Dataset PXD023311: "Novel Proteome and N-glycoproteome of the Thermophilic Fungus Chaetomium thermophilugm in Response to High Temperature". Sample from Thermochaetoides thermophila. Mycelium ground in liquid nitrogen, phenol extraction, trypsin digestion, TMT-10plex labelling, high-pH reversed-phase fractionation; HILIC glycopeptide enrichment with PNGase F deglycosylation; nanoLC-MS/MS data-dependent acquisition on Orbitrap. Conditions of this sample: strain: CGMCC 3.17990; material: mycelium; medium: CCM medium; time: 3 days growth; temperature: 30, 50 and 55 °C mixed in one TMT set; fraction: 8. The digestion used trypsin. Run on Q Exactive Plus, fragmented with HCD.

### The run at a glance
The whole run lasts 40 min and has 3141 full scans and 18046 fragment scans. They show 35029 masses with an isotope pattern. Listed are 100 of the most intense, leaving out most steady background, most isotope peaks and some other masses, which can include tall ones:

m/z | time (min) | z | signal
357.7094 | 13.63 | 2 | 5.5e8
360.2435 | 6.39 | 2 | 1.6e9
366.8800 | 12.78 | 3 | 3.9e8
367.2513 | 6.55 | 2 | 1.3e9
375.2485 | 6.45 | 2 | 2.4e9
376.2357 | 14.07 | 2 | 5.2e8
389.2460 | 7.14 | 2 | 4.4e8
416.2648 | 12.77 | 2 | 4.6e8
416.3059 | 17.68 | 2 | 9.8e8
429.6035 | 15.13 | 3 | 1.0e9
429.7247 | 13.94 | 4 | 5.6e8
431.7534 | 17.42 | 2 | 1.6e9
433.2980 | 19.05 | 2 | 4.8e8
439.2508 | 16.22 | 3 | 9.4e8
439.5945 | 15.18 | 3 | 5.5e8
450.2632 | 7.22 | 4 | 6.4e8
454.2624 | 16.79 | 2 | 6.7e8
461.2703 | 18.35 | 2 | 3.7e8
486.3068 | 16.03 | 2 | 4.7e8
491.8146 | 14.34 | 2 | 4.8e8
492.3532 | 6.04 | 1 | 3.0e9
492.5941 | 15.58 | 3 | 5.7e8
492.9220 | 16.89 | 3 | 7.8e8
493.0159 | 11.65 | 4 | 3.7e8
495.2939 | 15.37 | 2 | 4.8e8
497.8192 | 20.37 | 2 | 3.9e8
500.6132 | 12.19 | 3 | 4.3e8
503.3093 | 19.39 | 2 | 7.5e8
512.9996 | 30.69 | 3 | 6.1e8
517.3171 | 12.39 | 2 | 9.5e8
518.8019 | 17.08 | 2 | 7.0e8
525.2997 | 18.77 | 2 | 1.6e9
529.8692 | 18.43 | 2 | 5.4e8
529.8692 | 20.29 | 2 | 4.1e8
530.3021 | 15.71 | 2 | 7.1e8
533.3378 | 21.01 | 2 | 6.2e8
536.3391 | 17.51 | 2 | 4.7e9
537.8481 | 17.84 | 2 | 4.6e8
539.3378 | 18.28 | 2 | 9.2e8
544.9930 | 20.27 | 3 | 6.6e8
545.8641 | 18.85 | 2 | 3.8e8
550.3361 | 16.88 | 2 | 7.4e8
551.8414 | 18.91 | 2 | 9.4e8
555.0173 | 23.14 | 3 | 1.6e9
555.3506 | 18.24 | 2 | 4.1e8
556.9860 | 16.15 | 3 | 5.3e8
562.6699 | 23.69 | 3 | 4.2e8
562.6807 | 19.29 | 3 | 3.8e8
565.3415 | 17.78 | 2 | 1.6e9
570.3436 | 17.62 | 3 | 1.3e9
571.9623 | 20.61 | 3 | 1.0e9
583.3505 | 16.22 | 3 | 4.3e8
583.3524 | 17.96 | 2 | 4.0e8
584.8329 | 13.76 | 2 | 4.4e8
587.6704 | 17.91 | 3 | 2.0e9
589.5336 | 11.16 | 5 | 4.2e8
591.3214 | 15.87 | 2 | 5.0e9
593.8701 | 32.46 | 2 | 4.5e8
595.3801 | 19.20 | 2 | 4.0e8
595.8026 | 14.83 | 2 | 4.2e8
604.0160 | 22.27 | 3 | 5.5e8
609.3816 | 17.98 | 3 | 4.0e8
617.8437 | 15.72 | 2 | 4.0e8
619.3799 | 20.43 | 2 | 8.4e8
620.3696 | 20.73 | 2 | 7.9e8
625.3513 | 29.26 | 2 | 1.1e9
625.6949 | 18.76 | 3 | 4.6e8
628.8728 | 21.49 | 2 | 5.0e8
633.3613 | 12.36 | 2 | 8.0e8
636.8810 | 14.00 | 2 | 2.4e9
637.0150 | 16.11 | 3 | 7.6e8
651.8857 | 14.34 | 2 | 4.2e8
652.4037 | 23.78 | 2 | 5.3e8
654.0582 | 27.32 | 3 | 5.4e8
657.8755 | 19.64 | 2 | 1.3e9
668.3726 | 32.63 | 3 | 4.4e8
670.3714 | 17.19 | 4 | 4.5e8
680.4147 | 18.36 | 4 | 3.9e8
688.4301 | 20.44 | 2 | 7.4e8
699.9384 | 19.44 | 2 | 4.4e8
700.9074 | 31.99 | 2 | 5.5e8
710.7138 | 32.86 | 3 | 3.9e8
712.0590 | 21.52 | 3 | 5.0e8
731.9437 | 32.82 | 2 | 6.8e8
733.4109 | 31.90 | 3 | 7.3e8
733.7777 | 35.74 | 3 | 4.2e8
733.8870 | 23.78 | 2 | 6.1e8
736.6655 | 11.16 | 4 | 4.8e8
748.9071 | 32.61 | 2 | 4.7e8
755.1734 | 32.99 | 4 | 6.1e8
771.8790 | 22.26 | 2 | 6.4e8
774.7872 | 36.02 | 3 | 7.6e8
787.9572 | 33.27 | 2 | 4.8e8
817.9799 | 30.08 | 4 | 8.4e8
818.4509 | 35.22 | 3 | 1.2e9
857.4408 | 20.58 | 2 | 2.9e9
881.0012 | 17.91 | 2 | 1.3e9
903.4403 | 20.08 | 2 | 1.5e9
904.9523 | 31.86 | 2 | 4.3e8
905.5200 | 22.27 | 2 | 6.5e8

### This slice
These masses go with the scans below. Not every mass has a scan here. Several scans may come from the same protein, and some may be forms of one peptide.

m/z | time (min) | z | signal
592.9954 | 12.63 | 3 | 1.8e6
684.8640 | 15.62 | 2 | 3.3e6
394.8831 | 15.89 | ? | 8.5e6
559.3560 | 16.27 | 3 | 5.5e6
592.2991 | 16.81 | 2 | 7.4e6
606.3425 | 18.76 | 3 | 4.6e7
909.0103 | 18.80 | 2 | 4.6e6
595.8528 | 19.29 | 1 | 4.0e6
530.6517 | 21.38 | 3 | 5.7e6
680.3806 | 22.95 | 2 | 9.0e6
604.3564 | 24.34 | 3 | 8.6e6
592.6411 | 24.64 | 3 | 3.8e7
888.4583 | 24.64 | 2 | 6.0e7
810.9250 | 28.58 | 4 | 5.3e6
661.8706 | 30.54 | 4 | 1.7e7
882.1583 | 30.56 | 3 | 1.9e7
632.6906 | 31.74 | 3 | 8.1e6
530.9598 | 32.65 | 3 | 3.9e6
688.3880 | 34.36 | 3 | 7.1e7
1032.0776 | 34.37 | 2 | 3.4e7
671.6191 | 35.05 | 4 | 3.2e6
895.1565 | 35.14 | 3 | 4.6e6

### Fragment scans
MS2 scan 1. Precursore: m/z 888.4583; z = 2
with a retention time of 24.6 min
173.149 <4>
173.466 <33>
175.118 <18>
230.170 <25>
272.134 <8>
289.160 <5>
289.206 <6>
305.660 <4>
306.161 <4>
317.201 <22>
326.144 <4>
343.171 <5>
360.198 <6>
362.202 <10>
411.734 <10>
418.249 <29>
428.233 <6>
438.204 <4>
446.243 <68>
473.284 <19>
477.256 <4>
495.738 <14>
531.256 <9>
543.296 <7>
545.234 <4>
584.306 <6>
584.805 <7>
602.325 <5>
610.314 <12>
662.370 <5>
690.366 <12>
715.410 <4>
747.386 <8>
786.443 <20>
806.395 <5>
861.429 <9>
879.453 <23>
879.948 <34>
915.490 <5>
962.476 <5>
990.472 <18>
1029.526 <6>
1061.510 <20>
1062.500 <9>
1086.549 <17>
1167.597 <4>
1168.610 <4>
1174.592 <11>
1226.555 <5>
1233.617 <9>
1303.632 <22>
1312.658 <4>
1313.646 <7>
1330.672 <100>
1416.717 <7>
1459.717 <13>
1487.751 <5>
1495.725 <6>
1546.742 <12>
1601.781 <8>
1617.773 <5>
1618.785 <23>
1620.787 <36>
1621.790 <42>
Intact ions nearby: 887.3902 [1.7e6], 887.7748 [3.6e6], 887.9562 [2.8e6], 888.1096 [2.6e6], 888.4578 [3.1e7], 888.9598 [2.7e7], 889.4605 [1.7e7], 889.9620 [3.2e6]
Annotated peaks: y1 = 175.118, y2 = 289.160, y3 = 360.198, y4 = 473.284, y5 = 602.325, y6 = 715.410, y7 = 786.443, y8 = 915.490, y9 = 1029.526, y10 = 1086.549, y11 = 1233.617, y12 = 1330.672, y13 = 1459.717, b1 = 317.201, b2 = 446.243, b3 = 543.296, b4 = 690.366, b5 = 747.386, b6 = 861.429, b7 = 990.472, b8 = 1061.510, b9 = 1174.592, b10 = 1303.632, b11 = 1416.717, b12 = 1487.751, b13 = 1601.781, y2-NH3 = 272.134, y3-NH3 = 343.171, y12-H2O = 1312.658, y12-NH3 = 1313.646, b2-H2O = 428.233, a1 = 289.206, a2 = 418.249, a4 = 662.370, a7 = 962.476, prec-H2O²⁺ = 879.453, prec-NH3²⁺ = 879.948, int PFGNE = 545.234, tag ion = 230.170
Peptide matches:
1. (+229.16)-SEPFGNEALELANR (confidence 99%)
Protein: Probable endonuclease LCL3 (CTHT_0013430, G0S1F7, Chaetomium thermophilum)

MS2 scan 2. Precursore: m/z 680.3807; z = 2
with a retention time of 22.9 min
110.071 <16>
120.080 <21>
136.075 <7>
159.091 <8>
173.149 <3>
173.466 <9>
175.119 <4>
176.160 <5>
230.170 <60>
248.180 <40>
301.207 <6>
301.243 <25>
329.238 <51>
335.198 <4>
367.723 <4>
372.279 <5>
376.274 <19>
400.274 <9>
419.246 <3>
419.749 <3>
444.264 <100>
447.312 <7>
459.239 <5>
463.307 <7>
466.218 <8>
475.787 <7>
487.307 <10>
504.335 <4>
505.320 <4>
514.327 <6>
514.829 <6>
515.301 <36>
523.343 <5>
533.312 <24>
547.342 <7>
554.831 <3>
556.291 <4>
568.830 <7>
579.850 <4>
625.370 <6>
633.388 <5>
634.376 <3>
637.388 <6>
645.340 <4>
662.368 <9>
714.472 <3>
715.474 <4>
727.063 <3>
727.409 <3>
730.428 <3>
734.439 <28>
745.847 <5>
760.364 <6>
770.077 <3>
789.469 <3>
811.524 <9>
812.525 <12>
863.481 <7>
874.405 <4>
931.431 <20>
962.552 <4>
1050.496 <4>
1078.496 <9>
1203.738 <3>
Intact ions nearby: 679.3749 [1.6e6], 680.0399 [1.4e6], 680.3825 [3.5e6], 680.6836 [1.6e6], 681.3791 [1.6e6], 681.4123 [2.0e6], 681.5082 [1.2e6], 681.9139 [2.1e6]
Annotated peaks: nothing assigned
Peptide matches: unknown

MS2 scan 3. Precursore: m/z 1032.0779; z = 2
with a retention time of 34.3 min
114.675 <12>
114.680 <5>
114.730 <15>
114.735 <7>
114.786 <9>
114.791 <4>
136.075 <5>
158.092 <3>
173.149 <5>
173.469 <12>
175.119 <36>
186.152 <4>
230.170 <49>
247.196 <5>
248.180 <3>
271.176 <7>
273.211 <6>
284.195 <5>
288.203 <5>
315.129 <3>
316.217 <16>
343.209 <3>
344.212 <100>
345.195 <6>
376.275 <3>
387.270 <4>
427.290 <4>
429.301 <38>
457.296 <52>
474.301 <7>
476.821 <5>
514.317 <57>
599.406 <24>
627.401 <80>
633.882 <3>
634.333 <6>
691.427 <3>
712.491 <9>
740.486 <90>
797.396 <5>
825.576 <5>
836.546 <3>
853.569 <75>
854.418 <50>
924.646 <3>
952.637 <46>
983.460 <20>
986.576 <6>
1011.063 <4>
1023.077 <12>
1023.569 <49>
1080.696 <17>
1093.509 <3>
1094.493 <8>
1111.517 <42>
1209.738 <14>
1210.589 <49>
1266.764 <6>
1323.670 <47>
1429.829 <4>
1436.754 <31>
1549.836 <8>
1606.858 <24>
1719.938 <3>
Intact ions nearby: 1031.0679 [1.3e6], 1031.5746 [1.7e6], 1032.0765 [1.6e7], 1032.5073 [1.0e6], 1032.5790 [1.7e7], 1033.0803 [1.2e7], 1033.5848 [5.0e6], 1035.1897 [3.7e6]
Annotated peaks: y1 = 175.119, y2 = 288.203, y3 = 387.270, y4 = 474.301, y5 = 634.333, y6 = 797.396, y7 = 854.418, y8 = 983.460, y9 = 1111.517, y10 = 1210.589, y11 = 1323.670, y12 = 1436.754, y13 = 1549.836, y14 = 1606.858, y15 = 1719.938, b1 = 344.212, b2 = 457.296, b3 = 514.317, b4 = 627.401, b5 = 740.486, b6 = 853.569, b7 = 952.637, b8 = 1080.696, b9 = 1209.738, b10 = 1266.764, b11 = 1429.829, y1-NH3 = 158.092, y2-NH3 = 271.176, y9-H2O = 1093.509, y9-NH3 = 1094.493, b6-NH3 = 836.546, a1 = 316.217, a2 = 429.301, a4 = 599.406, a5 = 712.491, a6 = 825.576, a7 = 924.646, prec-H2O²⁺ = 1023.077, prec-NH3²⁺ = 1023.569, int IGL = 284.195, int QEG = 315.129, immonium Y = 136.075, tag ion = 230.170
Peptide matches:
1. (+229.16)-NIGLLLVQEGYC(+57.02)SVIR (confidence 99%)
Protein: Probable endonuclease LCL3 (CTHT_0013430, G0S1F7, Chaetomium thermophilum)

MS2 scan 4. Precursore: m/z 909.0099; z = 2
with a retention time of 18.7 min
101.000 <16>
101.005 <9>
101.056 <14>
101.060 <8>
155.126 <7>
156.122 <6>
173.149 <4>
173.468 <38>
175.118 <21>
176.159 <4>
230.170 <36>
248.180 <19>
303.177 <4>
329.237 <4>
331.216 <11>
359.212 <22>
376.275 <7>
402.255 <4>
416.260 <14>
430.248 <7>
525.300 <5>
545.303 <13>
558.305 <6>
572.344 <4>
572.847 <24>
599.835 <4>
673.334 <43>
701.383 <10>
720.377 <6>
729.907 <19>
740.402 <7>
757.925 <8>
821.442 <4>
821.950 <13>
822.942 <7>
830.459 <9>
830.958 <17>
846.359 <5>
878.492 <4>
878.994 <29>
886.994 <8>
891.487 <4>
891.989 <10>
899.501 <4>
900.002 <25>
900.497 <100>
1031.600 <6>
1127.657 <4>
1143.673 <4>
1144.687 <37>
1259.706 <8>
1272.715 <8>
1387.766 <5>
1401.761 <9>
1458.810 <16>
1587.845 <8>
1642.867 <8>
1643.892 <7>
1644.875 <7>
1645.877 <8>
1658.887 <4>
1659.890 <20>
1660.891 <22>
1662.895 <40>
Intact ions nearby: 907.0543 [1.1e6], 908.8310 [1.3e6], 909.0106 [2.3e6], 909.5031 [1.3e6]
Annotated peaks: y1 = 175.118, y2 = 303.177, y3 = 416.260, y4 = 545.303, y6 = 1031.600, y7 = 1144.687, y7²⁺ = 572.847, y8 = 1259.706, y9 = 1387.766, y10 = 1458.810, y10²⁺ = 729.907, b1 = 359.212, b2 = 430.248, b3 = 558.305, b4 = 673.334, b6 = 1143.673, b6²⁺ = 572.344, b7 = 1272.715, b8 = 1401.761, b8²⁺ = 701.383, b9²⁺ = 757.925, b10²⁺ = 821.950, y7-NH3 = 1127.657, a1 = 331.216, a2 = 402.255, prec-H2O²⁺ = 900.002, prec-NH3²⁺ = 900.497, tag ion = 230.170
Peptide matches:
1. (+229.16)-EAQDLK(+229.16)EELQR (confidence 99%)
Protein: C2H2-type domain-containing protein (CTHT_0063690, G0SEG7, Chaetomium thermophilum)

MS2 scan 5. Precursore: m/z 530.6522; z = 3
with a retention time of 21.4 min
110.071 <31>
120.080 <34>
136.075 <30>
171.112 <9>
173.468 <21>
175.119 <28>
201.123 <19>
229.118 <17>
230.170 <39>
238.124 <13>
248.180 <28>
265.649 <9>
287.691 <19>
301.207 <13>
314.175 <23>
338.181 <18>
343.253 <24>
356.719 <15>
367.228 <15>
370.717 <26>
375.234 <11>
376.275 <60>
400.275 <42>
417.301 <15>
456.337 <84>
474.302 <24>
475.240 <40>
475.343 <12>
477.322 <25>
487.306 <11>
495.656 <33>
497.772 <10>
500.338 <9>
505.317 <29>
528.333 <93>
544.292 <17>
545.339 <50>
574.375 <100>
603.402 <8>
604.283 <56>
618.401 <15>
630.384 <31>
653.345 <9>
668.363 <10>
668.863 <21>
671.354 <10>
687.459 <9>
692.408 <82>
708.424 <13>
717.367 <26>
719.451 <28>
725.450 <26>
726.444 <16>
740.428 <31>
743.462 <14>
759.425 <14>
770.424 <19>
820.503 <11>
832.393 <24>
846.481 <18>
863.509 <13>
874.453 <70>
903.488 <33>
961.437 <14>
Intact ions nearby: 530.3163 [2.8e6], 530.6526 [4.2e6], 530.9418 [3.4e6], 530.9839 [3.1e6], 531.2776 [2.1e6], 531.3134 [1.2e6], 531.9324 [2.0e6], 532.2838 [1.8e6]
Annotated peaks: y1 = 376.275, y2 = 477.322, y3 = 574.375, y3²⁺ = 287.691, y4 = 687.459, b1 = 367.228, b2²⁺ = 265.649, b3²⁺ = 314.175, b4 = 740.428, b4²⁺ = 370.717, b5 = 903.488, immonium H = 110.071, immonium Y = 136.075, tag ion = 230.170
Peptide matches:
1. (+229.16)-HYPIYLPTK(+229.16) (confidence 99%)
Protein: chitin synthase (CTHT_0030070, G0S3N9, Chaetomium thermophilum)

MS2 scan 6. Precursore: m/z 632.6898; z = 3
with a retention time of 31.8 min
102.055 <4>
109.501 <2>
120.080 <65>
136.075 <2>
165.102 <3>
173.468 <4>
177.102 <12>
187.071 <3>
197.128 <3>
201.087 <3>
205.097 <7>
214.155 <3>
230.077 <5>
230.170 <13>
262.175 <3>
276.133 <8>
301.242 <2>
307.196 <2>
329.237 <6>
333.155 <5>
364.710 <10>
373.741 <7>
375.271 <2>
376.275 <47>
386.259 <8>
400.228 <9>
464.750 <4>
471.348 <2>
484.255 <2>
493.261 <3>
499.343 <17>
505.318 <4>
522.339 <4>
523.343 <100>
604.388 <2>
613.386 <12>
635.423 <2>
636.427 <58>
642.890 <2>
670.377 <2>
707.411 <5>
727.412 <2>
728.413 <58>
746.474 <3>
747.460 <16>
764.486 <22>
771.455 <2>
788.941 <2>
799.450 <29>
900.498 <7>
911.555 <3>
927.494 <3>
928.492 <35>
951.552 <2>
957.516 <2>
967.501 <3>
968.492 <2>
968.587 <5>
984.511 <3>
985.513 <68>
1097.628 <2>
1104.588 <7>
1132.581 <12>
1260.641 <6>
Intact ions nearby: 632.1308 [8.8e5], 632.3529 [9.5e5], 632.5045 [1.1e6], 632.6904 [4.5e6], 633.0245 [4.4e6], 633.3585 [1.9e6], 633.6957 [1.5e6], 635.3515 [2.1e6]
Annotated peaks: y1 = 376.275, y2 = 523.343, y2²⁺ = 262.175, y3 = 636.427, y4 = 764.486, y5 = 911.555, b1 = 329.237, b2 = 386.259, b3 = 499.343, b4 = 613.386, b5 = 728.413, b6 = 799.450, b7 = 928.492, b8 = 985.513, b9 = 1132.581, b10 = 1260.641, y4-H2O = 746.474, y4-NH3 = 747.460, y6-NH3 = 951.552, b8-H2O = 967.501, b8-NH3 = 968.492, a1 = 301.242, a3 = 471.348, a6 = 771.455, a7 = 900.498, a8 = 957.516, a9 = 1104.588, int GF-CO = 177.102, int DA = 187.071, int AE = 201.087, int GF = 205.097, int ND = 230.077, int FQ = 276.133, int GFQ = 333.155, immonium E = 102.055, immonium F = 120.080, tag ion = 230.170
Peptide matches:
1. (+229.16)-VGINDAEGFQLFK(+229.16) (confidence 99%)
Protein: chitin synthase (CTHT_0030070, G0S3N9, Chaetomium thermophilum)

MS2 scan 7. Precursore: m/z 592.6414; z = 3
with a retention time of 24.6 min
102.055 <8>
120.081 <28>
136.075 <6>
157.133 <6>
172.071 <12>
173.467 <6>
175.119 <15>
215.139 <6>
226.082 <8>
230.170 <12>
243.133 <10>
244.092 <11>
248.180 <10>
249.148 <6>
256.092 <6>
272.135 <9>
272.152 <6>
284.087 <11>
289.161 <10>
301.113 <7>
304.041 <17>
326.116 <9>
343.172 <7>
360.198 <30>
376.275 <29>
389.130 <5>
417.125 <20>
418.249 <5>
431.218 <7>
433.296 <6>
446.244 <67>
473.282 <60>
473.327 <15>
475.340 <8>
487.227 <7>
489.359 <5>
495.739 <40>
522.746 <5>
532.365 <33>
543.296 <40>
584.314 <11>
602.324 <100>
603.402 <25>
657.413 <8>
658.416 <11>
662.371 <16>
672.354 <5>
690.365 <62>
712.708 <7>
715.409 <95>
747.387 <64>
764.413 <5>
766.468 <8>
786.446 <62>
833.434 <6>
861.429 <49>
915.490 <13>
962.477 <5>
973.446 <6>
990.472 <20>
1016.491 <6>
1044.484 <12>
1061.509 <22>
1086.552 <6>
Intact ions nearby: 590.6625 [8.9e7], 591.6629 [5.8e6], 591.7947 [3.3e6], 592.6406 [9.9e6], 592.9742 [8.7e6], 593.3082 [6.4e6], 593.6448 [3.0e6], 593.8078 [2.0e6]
Same neutral mass as scan 1, at another charge and at about the same time. Shared peaks include that scan's y2, y3, y4, y5, y6, y7, y8 and y10.
Annotated peaks: y1 = 175.119, y2 = 289.161, y3 = 360.198, y4 = 473.282, y5 = 602.324, y6 = 715.409, y7 = 786.446, y8 = 915.490, y10 = 1086.552, b2 = 446.244, b3 = 543.296, b4 = 690.365, b5 = 747.387, b6 = 861.429, b7 = 990.472, b8 = 1061.509, y2-NH3 = 272.135, y3-NH3 = 343.172, y5-H2O = 584.314, b4-H2O = 672.354, b7-NH3 = 973.446, b8-NH3 = 1044.484, a2 = 418.249, a4 = 662.371, a6 = 833.434, a7 = 962.477, int GN = 172.071, int LE-CO = 215.139, int NE-H2O = 226.082, int LE = 243.133, int NE = 244.092, int GNE = 301.113, immonium E = 102.055, immonium F = 120.081, tag ion = 230.170
Peptide matches:
1. (+229.16)-SEPFGNEALELANR (confidence 99%)
Protein: Probable endonuclease LCL3 (CTHT_0013430, G0S1F7, Chaetomium thermophilum)

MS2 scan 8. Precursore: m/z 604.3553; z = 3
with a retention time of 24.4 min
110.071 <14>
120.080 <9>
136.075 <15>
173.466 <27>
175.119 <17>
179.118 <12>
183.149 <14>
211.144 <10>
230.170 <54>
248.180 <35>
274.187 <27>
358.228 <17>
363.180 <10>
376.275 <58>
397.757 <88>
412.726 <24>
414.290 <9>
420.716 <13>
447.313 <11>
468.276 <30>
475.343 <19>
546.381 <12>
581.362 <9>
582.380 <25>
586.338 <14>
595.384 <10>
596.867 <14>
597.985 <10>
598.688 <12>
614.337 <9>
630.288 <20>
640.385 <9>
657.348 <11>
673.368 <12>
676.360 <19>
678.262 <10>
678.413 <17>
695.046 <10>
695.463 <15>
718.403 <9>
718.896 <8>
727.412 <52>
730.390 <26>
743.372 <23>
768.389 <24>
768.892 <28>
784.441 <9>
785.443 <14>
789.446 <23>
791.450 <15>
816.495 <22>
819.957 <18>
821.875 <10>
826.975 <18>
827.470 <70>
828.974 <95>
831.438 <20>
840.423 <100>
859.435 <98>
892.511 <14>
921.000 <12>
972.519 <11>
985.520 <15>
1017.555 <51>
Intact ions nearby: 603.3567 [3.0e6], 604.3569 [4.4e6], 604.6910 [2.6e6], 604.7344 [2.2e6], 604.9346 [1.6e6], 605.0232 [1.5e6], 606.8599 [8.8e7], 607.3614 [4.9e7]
Annotated peaks: y1 = 376.275, y4²⁺ = 397.757, y8²⁺ = 596.867, b1 = 358.228, b4 = 676.360, b5 = 789.446, b7 = 1017.555, b10²⁺ = 718.403, y3-NH3 = 678.413, y5-NH3 = 892.511, immonium F = 120.080, immonium Y = 136.075, tag ion = 230.170
Peptide matches:
1. (+229.16)-QFNGLIDVYRK(+229.16) (confidence 99%)
Protein: ADP/ATP translocase (CTHT_0015330, G0S1Y8, Chaetomium thermophilum)
Probable co-eluting peptide: (+229.16)-AVGESGEIPLEYYR, 3+, precursor 604.65. Ions: y1 = 175.119, b4 = 586.338, y4 = 630.288, b5 = 673.368, b6 = 730.390, y5 = 743.372, y6 = 840.423, b7 = 859.435, b8 = 972.519

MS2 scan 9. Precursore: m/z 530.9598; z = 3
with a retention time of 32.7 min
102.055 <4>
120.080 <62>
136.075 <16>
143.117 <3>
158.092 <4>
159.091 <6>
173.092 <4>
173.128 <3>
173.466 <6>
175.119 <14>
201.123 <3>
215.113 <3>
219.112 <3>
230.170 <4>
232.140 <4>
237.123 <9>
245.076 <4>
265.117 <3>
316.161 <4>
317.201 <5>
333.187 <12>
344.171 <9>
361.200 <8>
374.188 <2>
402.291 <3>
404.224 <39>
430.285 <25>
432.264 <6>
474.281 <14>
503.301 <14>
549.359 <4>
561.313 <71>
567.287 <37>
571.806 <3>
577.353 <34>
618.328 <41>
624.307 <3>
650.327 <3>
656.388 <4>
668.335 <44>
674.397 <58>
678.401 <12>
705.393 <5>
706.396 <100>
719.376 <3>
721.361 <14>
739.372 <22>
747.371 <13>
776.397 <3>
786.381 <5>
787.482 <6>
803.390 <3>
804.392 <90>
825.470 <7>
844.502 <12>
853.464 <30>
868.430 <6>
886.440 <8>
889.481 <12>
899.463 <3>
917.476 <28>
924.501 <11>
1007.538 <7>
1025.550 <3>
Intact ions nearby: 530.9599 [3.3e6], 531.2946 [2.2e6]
Annotated peaks: y1 = 175.119, y2 = 361.200, y3 = 474.281, y4 = 561.313, y5 = 674.397, y6 = 787.482, y7 = 844.502, b2 = 432.264, b3 = 503.301, b4 = 618.328, b5 = 747.371, b6 = 804.392, b7 = 917.476, y1-NH3 = 158.092, y2-NH3 = 344.171, y5-H2O = 656.388, b6-H2O = 786.381, b7-H2O = 899.463, a5 = 719.376, a6 = 776.397, a7 = 889.481, int TA = 173.092, int LS-CO = 173.128, int LS = 201.123, int DE = 245.076, immonium E = 102.055, immonium W = 159.091, tag ion = 230.170
Peptide matches:
1. (+229.16)-TTADEGLLSLWR (confidence 99%)
Protein: ADP/ATP translocase (CTHT_0015330, G0S1Y8, Chaetomium thermophilum)

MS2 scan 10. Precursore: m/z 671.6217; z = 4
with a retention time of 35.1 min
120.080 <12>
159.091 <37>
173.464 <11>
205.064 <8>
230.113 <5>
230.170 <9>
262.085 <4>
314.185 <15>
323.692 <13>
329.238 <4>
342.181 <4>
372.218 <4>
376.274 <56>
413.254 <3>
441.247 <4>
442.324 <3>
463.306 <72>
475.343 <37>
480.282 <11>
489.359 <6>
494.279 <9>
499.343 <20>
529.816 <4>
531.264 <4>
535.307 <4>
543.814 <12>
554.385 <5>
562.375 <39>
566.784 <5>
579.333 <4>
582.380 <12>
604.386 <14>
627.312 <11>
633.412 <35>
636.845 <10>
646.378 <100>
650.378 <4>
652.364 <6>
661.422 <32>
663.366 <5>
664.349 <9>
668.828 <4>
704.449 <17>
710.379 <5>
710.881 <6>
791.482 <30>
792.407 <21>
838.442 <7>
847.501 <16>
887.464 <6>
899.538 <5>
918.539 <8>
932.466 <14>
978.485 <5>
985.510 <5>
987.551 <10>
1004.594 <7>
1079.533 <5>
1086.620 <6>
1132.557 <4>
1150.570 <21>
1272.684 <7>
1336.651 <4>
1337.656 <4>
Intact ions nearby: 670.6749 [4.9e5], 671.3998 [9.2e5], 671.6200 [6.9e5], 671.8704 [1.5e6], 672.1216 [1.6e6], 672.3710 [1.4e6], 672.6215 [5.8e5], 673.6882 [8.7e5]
Annotated peaks: y1 = 376.274, y2 = 463.306, y3 = 562.375, y4 = 633.412, y5 = 704.449, y6 = 791.482, y9 = 1004.594, b1 = 329.238, b2 = 442.324, b3 = 499.343, b4 = 646.378, b7 = 987.551, b8 = 1086.620, b10 = 1272.684, b4-CH4SO = 582.380, int GM(+15.99) = 205.064, int SAA = 230.113, int M(+15.99)GG = 262.085, int PPF = 342.181, int PPFV = 441.247, int PPFVAD = 627.312, immonium F = 120.080, tag ion = 230.170
Peptide matches:
1. (+229.16)-VLGM(+15.99)PPFVADFLM(+15.99)GGVSAAVSK(+229.16) (confidence 99%)
Protein: ADP/ATP translocase (CTHT_0015330, G0S1Y8, Chaetomium thermophilum)

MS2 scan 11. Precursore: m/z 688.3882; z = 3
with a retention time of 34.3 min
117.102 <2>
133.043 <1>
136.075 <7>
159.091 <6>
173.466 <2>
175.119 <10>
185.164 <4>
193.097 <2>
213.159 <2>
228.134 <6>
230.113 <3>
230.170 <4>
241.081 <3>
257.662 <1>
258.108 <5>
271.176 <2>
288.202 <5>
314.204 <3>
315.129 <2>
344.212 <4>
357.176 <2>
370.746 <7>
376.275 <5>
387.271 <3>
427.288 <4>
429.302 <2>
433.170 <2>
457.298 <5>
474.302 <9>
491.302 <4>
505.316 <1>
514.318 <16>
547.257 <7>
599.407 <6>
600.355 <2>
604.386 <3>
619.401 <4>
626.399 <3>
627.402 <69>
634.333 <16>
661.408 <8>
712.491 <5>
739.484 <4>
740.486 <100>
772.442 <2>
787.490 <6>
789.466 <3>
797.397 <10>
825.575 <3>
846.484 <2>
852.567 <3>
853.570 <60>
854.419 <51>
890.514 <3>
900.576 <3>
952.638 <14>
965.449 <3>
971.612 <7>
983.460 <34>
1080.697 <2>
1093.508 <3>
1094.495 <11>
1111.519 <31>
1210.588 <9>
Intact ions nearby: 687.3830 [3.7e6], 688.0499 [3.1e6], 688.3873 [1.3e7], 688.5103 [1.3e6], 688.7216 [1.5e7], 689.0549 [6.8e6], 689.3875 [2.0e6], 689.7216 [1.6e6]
Same neutral mass as scan 3, at another charge and at about the same time. Shared peaks include scan 3's y3, y4, y5, y6, y7, y8, y9 and y10.
Annotated peaks: y1 = 175.119, y2 = 288.202, y3 = 387.271, y4 = 474.302, y5 = 634.333, y6 = 797.397, y7 = 854.419, y8 = 983.460, y9 = 1111.519, y10 = 1210.588, b1 = 344.212, b2 = 457.298, b3 = 514.318, b4 = 627.402, b5 = 740.486, b6 = 853.570, b7 = 952.638, b8 = 1080.697, y2-NH3 = 271.176, y8-H2O = 965.449, y9-H2O = 1093.508, y9-NH3 = 1094.495, y9-H2O²⁺ = 547.257, a2 = 429.302, a4 = 599.407, a5 = 712.491, a6 = 825.575, int LV-CO = 185.164, int LV = 213.159, int VQ = 228.134, int QE-CO = 230.113, int QE = 258.108, int QEG = 315.129, int VQE = 357.176, immonium C(cam) = 133.043, immonium Y = 136.075, tag ion = 230.170
Peptide matches:
1. (+229.16)-NIGLLLVQEGYC(+57.02)SVIR (confidence 99%)
Protein: Probable endonuclease LCL3 (CTHT_0013430, G0S1F7, Chaetomium thermophilum)

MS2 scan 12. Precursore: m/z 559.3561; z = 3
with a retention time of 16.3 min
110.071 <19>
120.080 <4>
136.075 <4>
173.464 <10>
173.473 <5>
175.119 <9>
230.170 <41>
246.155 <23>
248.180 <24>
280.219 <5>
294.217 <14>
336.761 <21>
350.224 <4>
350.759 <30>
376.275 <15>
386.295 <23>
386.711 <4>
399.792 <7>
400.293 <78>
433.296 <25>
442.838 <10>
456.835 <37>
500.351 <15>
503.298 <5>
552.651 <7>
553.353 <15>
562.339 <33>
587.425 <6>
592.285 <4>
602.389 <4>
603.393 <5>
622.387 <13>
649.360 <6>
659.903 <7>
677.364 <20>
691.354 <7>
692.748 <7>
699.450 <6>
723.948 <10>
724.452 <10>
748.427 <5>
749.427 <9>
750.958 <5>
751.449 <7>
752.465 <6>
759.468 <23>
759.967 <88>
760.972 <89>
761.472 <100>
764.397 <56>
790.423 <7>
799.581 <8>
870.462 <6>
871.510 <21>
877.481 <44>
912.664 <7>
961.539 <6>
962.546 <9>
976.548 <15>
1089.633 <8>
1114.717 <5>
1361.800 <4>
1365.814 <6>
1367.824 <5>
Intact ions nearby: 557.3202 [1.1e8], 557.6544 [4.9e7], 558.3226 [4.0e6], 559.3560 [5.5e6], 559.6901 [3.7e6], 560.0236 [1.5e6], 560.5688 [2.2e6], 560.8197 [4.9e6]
Annotated peaks: y1 = 376.275, y2 = 433.296, y3 = 562.339, y4 = 677.364, y5 = 764.397, y6 = 877.481, y7 = 976.548, y8 = 1089.633, b1 = 587.425, b1²⁺ = 294.217, b2²⁺ = 350.759, b3 = 799.581, b3²⁺ = 400.293, b4 = 912.664, b4²⁺ = 456.835, b5²⁺ = 500.351, b6 = 1114.717, b7²⁺ = 622.387, prec-H2O³⁺ = 553.353, tag ion = 230.170
Peptide matches:
1. (+229.16)-K(+229.16)IVISDEGK(+229.16) (confidence 99%)
Protein: chitin synthase (CTHT_0030070, G0S3N9, Chaetomium thermophilum)

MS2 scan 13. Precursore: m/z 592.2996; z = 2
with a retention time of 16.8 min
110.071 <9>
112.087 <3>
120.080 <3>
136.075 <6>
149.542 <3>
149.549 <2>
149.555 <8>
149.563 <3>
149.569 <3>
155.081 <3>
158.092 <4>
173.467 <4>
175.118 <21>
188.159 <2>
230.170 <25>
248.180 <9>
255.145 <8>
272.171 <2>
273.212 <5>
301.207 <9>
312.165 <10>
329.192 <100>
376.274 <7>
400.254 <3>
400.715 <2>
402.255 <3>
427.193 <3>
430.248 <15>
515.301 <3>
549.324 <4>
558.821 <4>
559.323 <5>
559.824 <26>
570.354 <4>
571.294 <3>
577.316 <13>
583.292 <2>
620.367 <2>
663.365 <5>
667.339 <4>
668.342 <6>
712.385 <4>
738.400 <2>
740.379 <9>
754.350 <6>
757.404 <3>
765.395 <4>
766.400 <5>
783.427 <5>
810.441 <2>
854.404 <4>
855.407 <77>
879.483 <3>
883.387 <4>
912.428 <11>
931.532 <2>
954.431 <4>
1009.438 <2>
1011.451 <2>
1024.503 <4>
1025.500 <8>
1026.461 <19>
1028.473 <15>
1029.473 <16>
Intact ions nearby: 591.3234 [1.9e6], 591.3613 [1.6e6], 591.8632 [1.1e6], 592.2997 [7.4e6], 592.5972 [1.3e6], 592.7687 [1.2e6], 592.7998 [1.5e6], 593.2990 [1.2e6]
Annotated peaks: y1 = 175.118, y2 = 272.171, y3 = 329.192, y6 = 754.350, y7 = 883.387, b1 = 301.207, b2 = 430.248, b3 = 577.316, b4 = 740.379, b5 = 855.407, b6 = 912.428, y1-NH3 = 158.092, y2-NH3 = 255.145, y3-NH3 = 312.165, y4-NH3 = 427.193, a1 = 273.212, a2 = 402.255, a3 = 549.324, a4 = 712.385, prec-H2O²⁺ = 583.292, int GP = 155.081, immonium R-NH3 = 112.087, immonium F = 120.080, immonium Y = 136.075, tag ion = 230.170
Peptide matches:
1. (+229.16)-AEFYDGPR (confidence 99%)
Protein: mRNA 3'-end-processing protein RNA14 (CTHT_0016880, G0S2D8, Chaetomium thermophilum)

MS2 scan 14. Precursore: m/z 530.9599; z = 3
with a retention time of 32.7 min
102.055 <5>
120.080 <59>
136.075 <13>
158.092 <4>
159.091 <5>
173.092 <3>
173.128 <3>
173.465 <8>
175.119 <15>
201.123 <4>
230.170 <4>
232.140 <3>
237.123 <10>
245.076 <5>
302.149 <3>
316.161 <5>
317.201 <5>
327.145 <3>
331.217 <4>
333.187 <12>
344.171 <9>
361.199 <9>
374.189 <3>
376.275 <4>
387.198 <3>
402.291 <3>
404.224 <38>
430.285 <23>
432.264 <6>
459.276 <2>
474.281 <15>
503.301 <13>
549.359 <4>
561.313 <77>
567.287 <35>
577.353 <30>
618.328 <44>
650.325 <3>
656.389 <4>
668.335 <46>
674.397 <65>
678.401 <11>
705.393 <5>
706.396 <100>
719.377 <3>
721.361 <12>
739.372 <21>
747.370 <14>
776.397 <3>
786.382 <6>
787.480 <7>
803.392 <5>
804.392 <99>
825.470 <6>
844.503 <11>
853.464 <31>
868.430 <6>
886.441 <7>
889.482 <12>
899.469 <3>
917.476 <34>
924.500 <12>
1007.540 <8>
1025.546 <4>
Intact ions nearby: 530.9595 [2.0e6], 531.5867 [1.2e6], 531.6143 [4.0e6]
The same precursor as scan 9 and at about the same time. The peaks in common include that scan's b7, y1, y2, y3, y4, y5, y6 and y7.
Annotated peaks: y1 = 175.119, y2 = 361.199, y3 = 474.281, y4 = 561.313, y5 = 674.397, y6 = 787.480, y7 = 844.503, b1 = 331.217, b2 = 432.264, b3 = 503.301, b4 = 618.328, b5 = 747.370, b6 = 804.392, b7 = 917.476, y1-NH3 = 158.092, y2-NH3 = 344.171, y5-H2O = 656.389, b6-H2O = 786.382, b7-H2O = 899.469, a5 = 719.377, a6 = 776.397, a7 = 889.482, int TA = 173.092, int LS-CO = 173.128, int LS = 201.123, int DE = 245.076, immonium E = 102.055, immonium W = 159.091, tag ion = 230.170
Peptide matches:
1. (+229.16)-TTADEGLLSLWR (confidence 99%)
Protein: ADP/ATP translocase (CTHT_0015330, G0S1Y8, Chaetomium thermophilum)

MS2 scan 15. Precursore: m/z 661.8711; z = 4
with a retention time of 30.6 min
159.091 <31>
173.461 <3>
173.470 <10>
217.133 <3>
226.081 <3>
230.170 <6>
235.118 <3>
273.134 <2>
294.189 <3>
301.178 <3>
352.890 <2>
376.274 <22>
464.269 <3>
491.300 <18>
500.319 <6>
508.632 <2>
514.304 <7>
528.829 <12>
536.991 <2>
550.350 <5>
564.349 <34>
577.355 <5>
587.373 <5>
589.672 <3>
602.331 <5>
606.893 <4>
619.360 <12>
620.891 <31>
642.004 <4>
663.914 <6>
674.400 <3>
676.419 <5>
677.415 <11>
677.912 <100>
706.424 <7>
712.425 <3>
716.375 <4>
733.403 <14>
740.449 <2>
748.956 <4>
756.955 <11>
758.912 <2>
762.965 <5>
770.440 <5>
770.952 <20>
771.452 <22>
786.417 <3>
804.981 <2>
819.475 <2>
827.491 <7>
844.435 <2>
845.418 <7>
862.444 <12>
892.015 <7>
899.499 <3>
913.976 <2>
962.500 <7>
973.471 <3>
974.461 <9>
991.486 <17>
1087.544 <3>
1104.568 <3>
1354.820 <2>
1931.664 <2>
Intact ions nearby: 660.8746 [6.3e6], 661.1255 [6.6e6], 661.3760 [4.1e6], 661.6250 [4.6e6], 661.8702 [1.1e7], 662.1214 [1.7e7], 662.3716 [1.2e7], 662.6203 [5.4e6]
Annotated peaks: y1 = 376.274, y2 = 491.300, y3 = 619.360, y4 = 733.403, y5 = 862.444, y6 = 991.486, y7 = 1104.568, b6²⁺ = 500.319, b7²⁺ = 528.829, b8²⁺ = 564.349, b9²⁺ = 620.891, b10 = 1354.820, b10²⁺ = 677.912, b11²⁺ = 770.952, b12²⁺ = 827.491, b13²⁺ = 892.015, y3-NH3 = 602.331, y3-H2O²⁺ = 301.178, y4-NH3 = 716.375, y5-H2O = 844.435, y5-NH3 = 845.418, y6-H2O = 973.471, y6-NH3 = 974.461, y7-NH3 = 1087.544, immonium W = 159.091, tag ion = 230.170, b11²⁺+i = 771.452
Peptide matches:
1. (+229.16)-K(+229.16)GGGLQGALNWLEENQDK(+229.16) (confidence 99%)
Protein: C2H2-type domain-containing protein (CTHT_0063690, G0SEG7, Chaetomium thermophilum)

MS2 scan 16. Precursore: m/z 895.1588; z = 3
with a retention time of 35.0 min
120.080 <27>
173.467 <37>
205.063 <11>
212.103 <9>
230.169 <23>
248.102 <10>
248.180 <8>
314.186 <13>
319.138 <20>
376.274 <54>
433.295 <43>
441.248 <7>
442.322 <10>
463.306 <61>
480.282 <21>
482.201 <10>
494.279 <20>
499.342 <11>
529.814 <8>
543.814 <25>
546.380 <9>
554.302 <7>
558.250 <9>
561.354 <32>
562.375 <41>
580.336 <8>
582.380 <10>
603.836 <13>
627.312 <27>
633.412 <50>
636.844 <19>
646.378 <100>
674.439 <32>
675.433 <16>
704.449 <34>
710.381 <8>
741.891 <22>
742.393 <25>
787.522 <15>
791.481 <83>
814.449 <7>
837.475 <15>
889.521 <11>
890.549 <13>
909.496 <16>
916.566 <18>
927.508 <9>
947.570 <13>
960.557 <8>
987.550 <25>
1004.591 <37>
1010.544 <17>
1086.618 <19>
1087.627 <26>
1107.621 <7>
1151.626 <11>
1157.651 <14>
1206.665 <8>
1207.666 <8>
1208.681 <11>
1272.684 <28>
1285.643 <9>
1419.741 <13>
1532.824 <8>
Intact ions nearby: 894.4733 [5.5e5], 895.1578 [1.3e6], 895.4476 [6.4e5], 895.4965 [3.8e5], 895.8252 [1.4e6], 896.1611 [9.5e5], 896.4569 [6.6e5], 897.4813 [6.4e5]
Same neutral mass as scan 10, at another charge and at about the same time. The peaks in common include scan 10's b10, y1, y2, y3, y4, y5, y6 and y9.
Annotated peaks: y1 = 376.274, y2 = 463.306, y3 = 562.375, y4 = 633.412, y5 = 704.449, y6 = 791.481, y7 = 890.549, y8 = 947.570, y9 = 1004.591, y10 = 1151.626, b2 = 442.322, b3 = 499.342, b4 = 646.378, b7 = 987.550, b8 = 1086.618, b9 = 1157.651, b10 = 1272.684, b11 = 1419.741, b12 = 1532.824, y10-CH4SO = 1087.627, y18-H2O²⁺ = 1010.544, b4-CH4SO = 582.380, b10-CH4SO = 1208.681, int GM(+15.99) = 205.063, int PPFV = 441.248, int PPFVAD = 627.312, immonium F = 120.080, tag ion = 230.169
Peptide matches:
1. (+229.16)-VLGM(+15.99)PPFVADFLM(+15.99)GGVSAAVSK(+229.16) (confidence 99%)
Protein: ADP/ATP translocase (CTHT_0015330, G0S1Y8, Chaetomium thermophilum)

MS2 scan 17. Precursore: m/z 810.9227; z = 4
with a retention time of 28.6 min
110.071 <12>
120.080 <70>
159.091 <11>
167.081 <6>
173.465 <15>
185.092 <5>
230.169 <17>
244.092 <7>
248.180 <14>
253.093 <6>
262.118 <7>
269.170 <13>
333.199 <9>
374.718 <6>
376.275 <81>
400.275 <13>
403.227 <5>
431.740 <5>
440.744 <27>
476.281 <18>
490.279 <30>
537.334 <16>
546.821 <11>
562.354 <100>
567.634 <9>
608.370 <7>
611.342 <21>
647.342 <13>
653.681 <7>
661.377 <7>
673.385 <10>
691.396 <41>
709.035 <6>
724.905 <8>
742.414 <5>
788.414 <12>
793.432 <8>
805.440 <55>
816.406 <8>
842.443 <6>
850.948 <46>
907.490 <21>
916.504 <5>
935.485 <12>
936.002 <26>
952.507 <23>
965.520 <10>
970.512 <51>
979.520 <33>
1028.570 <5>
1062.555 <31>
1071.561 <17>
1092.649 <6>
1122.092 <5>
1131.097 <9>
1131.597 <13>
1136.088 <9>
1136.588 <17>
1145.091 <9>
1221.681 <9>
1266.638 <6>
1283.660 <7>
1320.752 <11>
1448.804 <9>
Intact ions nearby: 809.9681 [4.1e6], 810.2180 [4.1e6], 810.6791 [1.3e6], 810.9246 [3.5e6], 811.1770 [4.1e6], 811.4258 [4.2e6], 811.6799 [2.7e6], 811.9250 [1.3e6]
Annotated peaks: y1 = 376.275, y2 = 562.354, y3 = 691.396, y4 = 805.440, y4²⁺ = 403.227, y5 = 952.507, y8 = 1283.660, b2 = 400.275, b3 = 537.334, b3²⁺ = 269.170, b4 = 608.370, b5²⁺ = 333.199, b8²⁺ = 440.744, b9²⁺ = 490.279, b10²⁺ = 546.821, b11 = 1221.681, b11²⁺ = 611.342, b12 = 1320.752, b13 = 1448.804, b13²⁺ = 724.905, b14²⁺ = 793.432, b15²⁺ = 850.948, b15³⁺ = 567.634, b16²⁺ = 907.490, b17²⁺ = 936.002, b18²⁺ = 979.520, b20²⁺ = 1071.561, b21²⁺ = 1145.091, y3-H2O = 673.385, y4-NH3 = 788.414, y5-NH3 = 935.485, y8-NH3 = 1266.638, b6-H2O²⁺ = 374.718, b8-H2O²⁺ = 431.740, b18-H2O²⁺ = 970.512, b20-H2O²⁺ = 1062.555, b21-H2O²⁺ = 1136.088, b21-NH3²⁺ = 1136.588, int SP-H2O = 167.081, int SP = 185.092, int NE = 244.092, int HD = 253.093, int FN = 262.118, immonium H = 110.071, immonium F = 120.080, immonium W = 159.091, tag ion = 230.169
Peptide matches:
1. (+229.16)-GLHAGTGGVIEVQHDLGSPSFFNEWK(+229.16) (confidence 99%)
Protein: Probable endonuclease LCL3 (CTHT_0013430, G0S1F7, Chaetomium thermophilum)

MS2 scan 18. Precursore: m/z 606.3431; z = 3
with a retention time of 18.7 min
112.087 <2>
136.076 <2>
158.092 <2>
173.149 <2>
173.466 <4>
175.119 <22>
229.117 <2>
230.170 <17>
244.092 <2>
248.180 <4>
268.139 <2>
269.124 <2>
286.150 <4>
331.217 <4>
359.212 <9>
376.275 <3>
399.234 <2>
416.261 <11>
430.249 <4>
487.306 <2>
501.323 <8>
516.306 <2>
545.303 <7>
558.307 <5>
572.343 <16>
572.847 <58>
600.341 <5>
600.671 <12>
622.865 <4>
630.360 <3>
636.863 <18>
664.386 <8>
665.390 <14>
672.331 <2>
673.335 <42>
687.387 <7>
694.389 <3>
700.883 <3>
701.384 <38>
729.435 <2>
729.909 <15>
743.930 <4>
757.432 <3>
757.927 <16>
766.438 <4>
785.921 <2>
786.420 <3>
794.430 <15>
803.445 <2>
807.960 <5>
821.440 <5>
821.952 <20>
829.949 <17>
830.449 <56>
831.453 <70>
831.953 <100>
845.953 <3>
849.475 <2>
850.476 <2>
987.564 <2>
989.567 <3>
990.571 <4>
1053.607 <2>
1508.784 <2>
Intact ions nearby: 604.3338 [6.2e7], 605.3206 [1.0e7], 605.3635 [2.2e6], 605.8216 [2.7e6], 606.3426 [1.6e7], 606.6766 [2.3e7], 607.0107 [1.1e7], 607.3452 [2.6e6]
The same neutral mass as scan 4, in a different charge state and at about the same time. Recurring here: scan 4's b8²⁺, b9²⁺, b10²⁺, y1, y3, y4, y7²⁺ and y10²⁺.
Annotated peaks: y1 = 175.119, y3 = 416.261, y4 = 545.303, y6²⁺ = 516.306, y7²⁺ = 572.847, y8²⁺ = 630.360, y9²⁺ = 694.389, y10²⁺ = 729.909, b1 = 359.212, b2 = 430.249, b3 = 558.307, b4 = 673.335, b5 = 786.420, b6²⁺ = 572.343, b7²⁺ = 636.863, b8²⁺ = 701.384, b9²⁺ = 757.927, b10²⁺ = 821.952, y1-NH3 = 158.092, y2-NH3 = 286.150, y3-NH3 = 399.234, a1 = 331.217, prec-H2O³⁺ = 600.341, prec-NH3³⁺ = 600.671, int DL = 229.117, int QD = 244.092, int K(+229.16)E = 487.306, int LK(+229.16)EE = 729.435, immonium R-NH3 = 112.087, tag ion = 230.170
Peptide matches:
1. (+229.16)-EAQDLK(+229.16)EELQR (confidence 99%)
Protein: C2H2-type domain-containing protein (CTHT_0063690, G0SEG7, Chaetomium thermophilum)

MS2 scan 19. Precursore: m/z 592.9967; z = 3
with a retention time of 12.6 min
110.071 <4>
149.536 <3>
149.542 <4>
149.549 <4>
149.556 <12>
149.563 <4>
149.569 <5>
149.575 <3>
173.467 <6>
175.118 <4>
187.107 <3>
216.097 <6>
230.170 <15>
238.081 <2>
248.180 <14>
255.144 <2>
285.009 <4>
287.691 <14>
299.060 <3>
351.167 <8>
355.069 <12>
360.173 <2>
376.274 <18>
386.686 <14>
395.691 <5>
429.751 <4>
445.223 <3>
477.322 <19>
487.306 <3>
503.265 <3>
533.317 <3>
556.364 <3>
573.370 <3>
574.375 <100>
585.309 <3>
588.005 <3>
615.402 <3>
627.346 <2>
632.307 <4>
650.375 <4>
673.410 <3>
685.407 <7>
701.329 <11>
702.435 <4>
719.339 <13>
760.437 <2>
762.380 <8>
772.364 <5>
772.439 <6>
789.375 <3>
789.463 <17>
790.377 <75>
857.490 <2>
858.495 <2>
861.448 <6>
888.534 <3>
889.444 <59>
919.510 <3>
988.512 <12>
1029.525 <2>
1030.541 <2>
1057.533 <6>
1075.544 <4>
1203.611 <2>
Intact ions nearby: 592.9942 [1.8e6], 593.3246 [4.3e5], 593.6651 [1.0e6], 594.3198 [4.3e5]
Annotated peaks: y1 = 376.274, y2 = 477.322, y3 = 574.375, y3²⁺ = 287.691, y4 = 702.435, y5 = 789.463, y6 = 888.534, b3 = 503.265, b4 = 632.307, b5 = 719.339, b6 = 790.377, b7 = 889.444, b8 = 988.512, b9 = 1075.544, b10 = 1203.611, y3-H2O = 556.364, y4-NH3 = 685.407, y5-NH3 = 772.439, b5-H2O = 701.329, b6-H2O = 772.364, b9-H2O = 1057.533, a6 = 762.380, a7 = 861.448, int VS = 187.107, int SQ = 216.097, tag ion = 230.170
Peptide matches:
1. (+229.16)-SGEESAVVSQPTK(+229.16) (confidence 99%)
Protein: Vacuolar protein sorting-associated protein 20-like protein (CTHT_0002570, G0RZD4, Chaetomium thermophilum)

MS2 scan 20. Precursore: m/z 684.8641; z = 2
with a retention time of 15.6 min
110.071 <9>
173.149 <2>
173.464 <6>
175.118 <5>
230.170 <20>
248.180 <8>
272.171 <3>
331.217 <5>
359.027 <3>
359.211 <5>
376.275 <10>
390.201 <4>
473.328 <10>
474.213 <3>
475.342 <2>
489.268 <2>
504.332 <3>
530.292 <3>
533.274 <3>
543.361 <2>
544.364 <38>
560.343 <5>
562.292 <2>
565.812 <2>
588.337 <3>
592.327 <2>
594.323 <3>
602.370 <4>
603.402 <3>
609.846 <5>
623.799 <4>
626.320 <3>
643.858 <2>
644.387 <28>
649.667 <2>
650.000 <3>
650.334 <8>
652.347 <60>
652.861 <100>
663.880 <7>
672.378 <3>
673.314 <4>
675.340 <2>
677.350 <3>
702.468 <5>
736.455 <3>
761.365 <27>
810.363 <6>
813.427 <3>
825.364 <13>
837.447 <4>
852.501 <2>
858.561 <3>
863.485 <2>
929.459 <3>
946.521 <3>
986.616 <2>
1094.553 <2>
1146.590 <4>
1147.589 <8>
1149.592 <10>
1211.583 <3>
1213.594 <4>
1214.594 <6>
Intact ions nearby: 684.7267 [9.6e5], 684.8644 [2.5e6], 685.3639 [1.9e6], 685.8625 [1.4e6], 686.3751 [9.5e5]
Annotated peaks: y1 = 376.275, y3 = 544.364, y6 = 863.485, b1 = 359.211, b5 = 825.364, y7-CH4SO = 946.521, b5-CH4SO = 761.365, b7-CH4SO = 929.459, a1 = 331.217, prec-CH4SO²⁺ = 652.861, tag ion = 230.170
Peptide matches:
1. (+229.16)-EM(+15.99)GFDPAK(+229.16) (confidence 90%)
Protein: C2H2-type domain-containing protein (CTHT_0063690, G0SEG7, Chaetomium thermophilum)

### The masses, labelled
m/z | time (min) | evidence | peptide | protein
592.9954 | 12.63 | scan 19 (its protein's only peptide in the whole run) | (+229.16)-SGEESAVVSQPTK(+229.16) | Vacuolar protein sorting-associated protein 20-like protein (G0RZD4) (rests on one peptide)
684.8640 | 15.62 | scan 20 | (+229.16)-EM(+15.99)GFDPAK(+229.16) | C2H2-type domain-containing protein (G0SEG7)
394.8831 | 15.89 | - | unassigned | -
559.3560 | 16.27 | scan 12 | (+229.16)-K(+229.16)IVISDEGK(+229.16) | chitin synthase (G0S3N9)
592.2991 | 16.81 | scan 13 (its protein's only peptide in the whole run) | (+229.16)-AEFYDGPR | mRNA 3'-end-processing protein RNA14 (G0S2D8) (rests on one peptide)
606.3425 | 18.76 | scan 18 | (+229.16)-EAQDLK(+229.16)EELQR | C2H2-type domain-containing protein (G0SEG7)
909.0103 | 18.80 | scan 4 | (+229.16)-EAQDLK(+229.16)EELQR | C2H2-type domain-containing protein (G0SEG7)
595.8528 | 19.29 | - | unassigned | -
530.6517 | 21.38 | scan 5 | (+229.16)-HYPIYLPTK(+229.16) | chitin synthase (G0S3N9)
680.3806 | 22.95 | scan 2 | unassigned | -
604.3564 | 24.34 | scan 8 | (+229.16)-QFNGLIDVYRK(+229.16) | ADP/ATP translocase (G0S1Y8)
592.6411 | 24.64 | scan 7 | (+229.16)-SEPFGNEALELANR | Probable endonuclease LCL3 (G0S1F7)
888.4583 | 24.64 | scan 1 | (+229.16)-SEPFGNEALELANR | Probable endonuclease LCL3 (G0S1F7)
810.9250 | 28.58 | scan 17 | (+229.16)-GLHAGTGGVIEVQHDLGSPSFFNEWK(+229.16) | Probable endonuclease LCL3 (G0S1F7)
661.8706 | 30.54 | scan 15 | (+229.16)-K(+229.16)GGGLQGALNWLEENQDK(+229.16) | C2H2-type domain-containing protein (G0SEG7)
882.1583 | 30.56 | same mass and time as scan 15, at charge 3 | (+229.16)-K(+229.16)GGGLQGALNWLEENQDK(+229.16) | C2H2-type domain-containing protein (G0SEG7)
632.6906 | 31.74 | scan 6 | (+229.16)-VGINDAEGFQLFK(+229.16) | chitin synthase (G0S3N9)
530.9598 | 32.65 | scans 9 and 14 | (+229.16)-TTADEGLLSLWR | ADP/ATP translocase (G0S1Y8)
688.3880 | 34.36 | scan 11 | (+229.16)-NIGLLLVQEGYC(+57.02)SVIR | Probable endonuclease LCL3 (G0S1F7)
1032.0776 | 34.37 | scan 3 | (+229.16)-NIGLLLVQEGYC(+57.02)SVIR | Probable endonuclease LCL3 (G0S1F7)
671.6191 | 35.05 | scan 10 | (+229.16)-VLGM(+15.99)PPFVADFLM(+15.99)GGVSAAVSK(+229.16) | ADP/ATP translocase (G0S1Y8)
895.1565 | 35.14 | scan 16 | (+229.16)-VLGM(+15.99)PPFVADFLM(+15.99)GGVSAAVSK(+229.16) | ADP/ATP translocase (G0S1Y8)

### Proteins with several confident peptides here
- Scans 1, 3, 7, 11 and 17: 3 peptides of Probable endonuclease LCL3 (CTHT_0013430, G0S1F7, Chaetomium thermophilum). These scans cover residues 138-163, 406-421 and 528-541 of its 885 residues.
- Scans 4, 15, 18 and 20: 3 peptides of C2H2-type domain-containing protein (CTHT_0063690, G0SEG7, Chaetomium thermophilum). These scans cover residues 11-18, 25-42 and 157-167 of its 545 residues.
- Scans 5, 6 and 12: 3 peptides of chitin synthase (CTHT_0030070, G0S3N9, Chaetomium thermophilum). These scans cover residues 239-251, 980-988 and 1685-1693 of its 1874 residues.
- Scans 8, 9, 10, 14 and 16: 3 peptides of ADP/ATP translocase (CTHT_0015330, G0S1Y8, Chaetomium thermophilum). These scans cover residues 9-30, 69-80 and 162-172 of its 315 residues.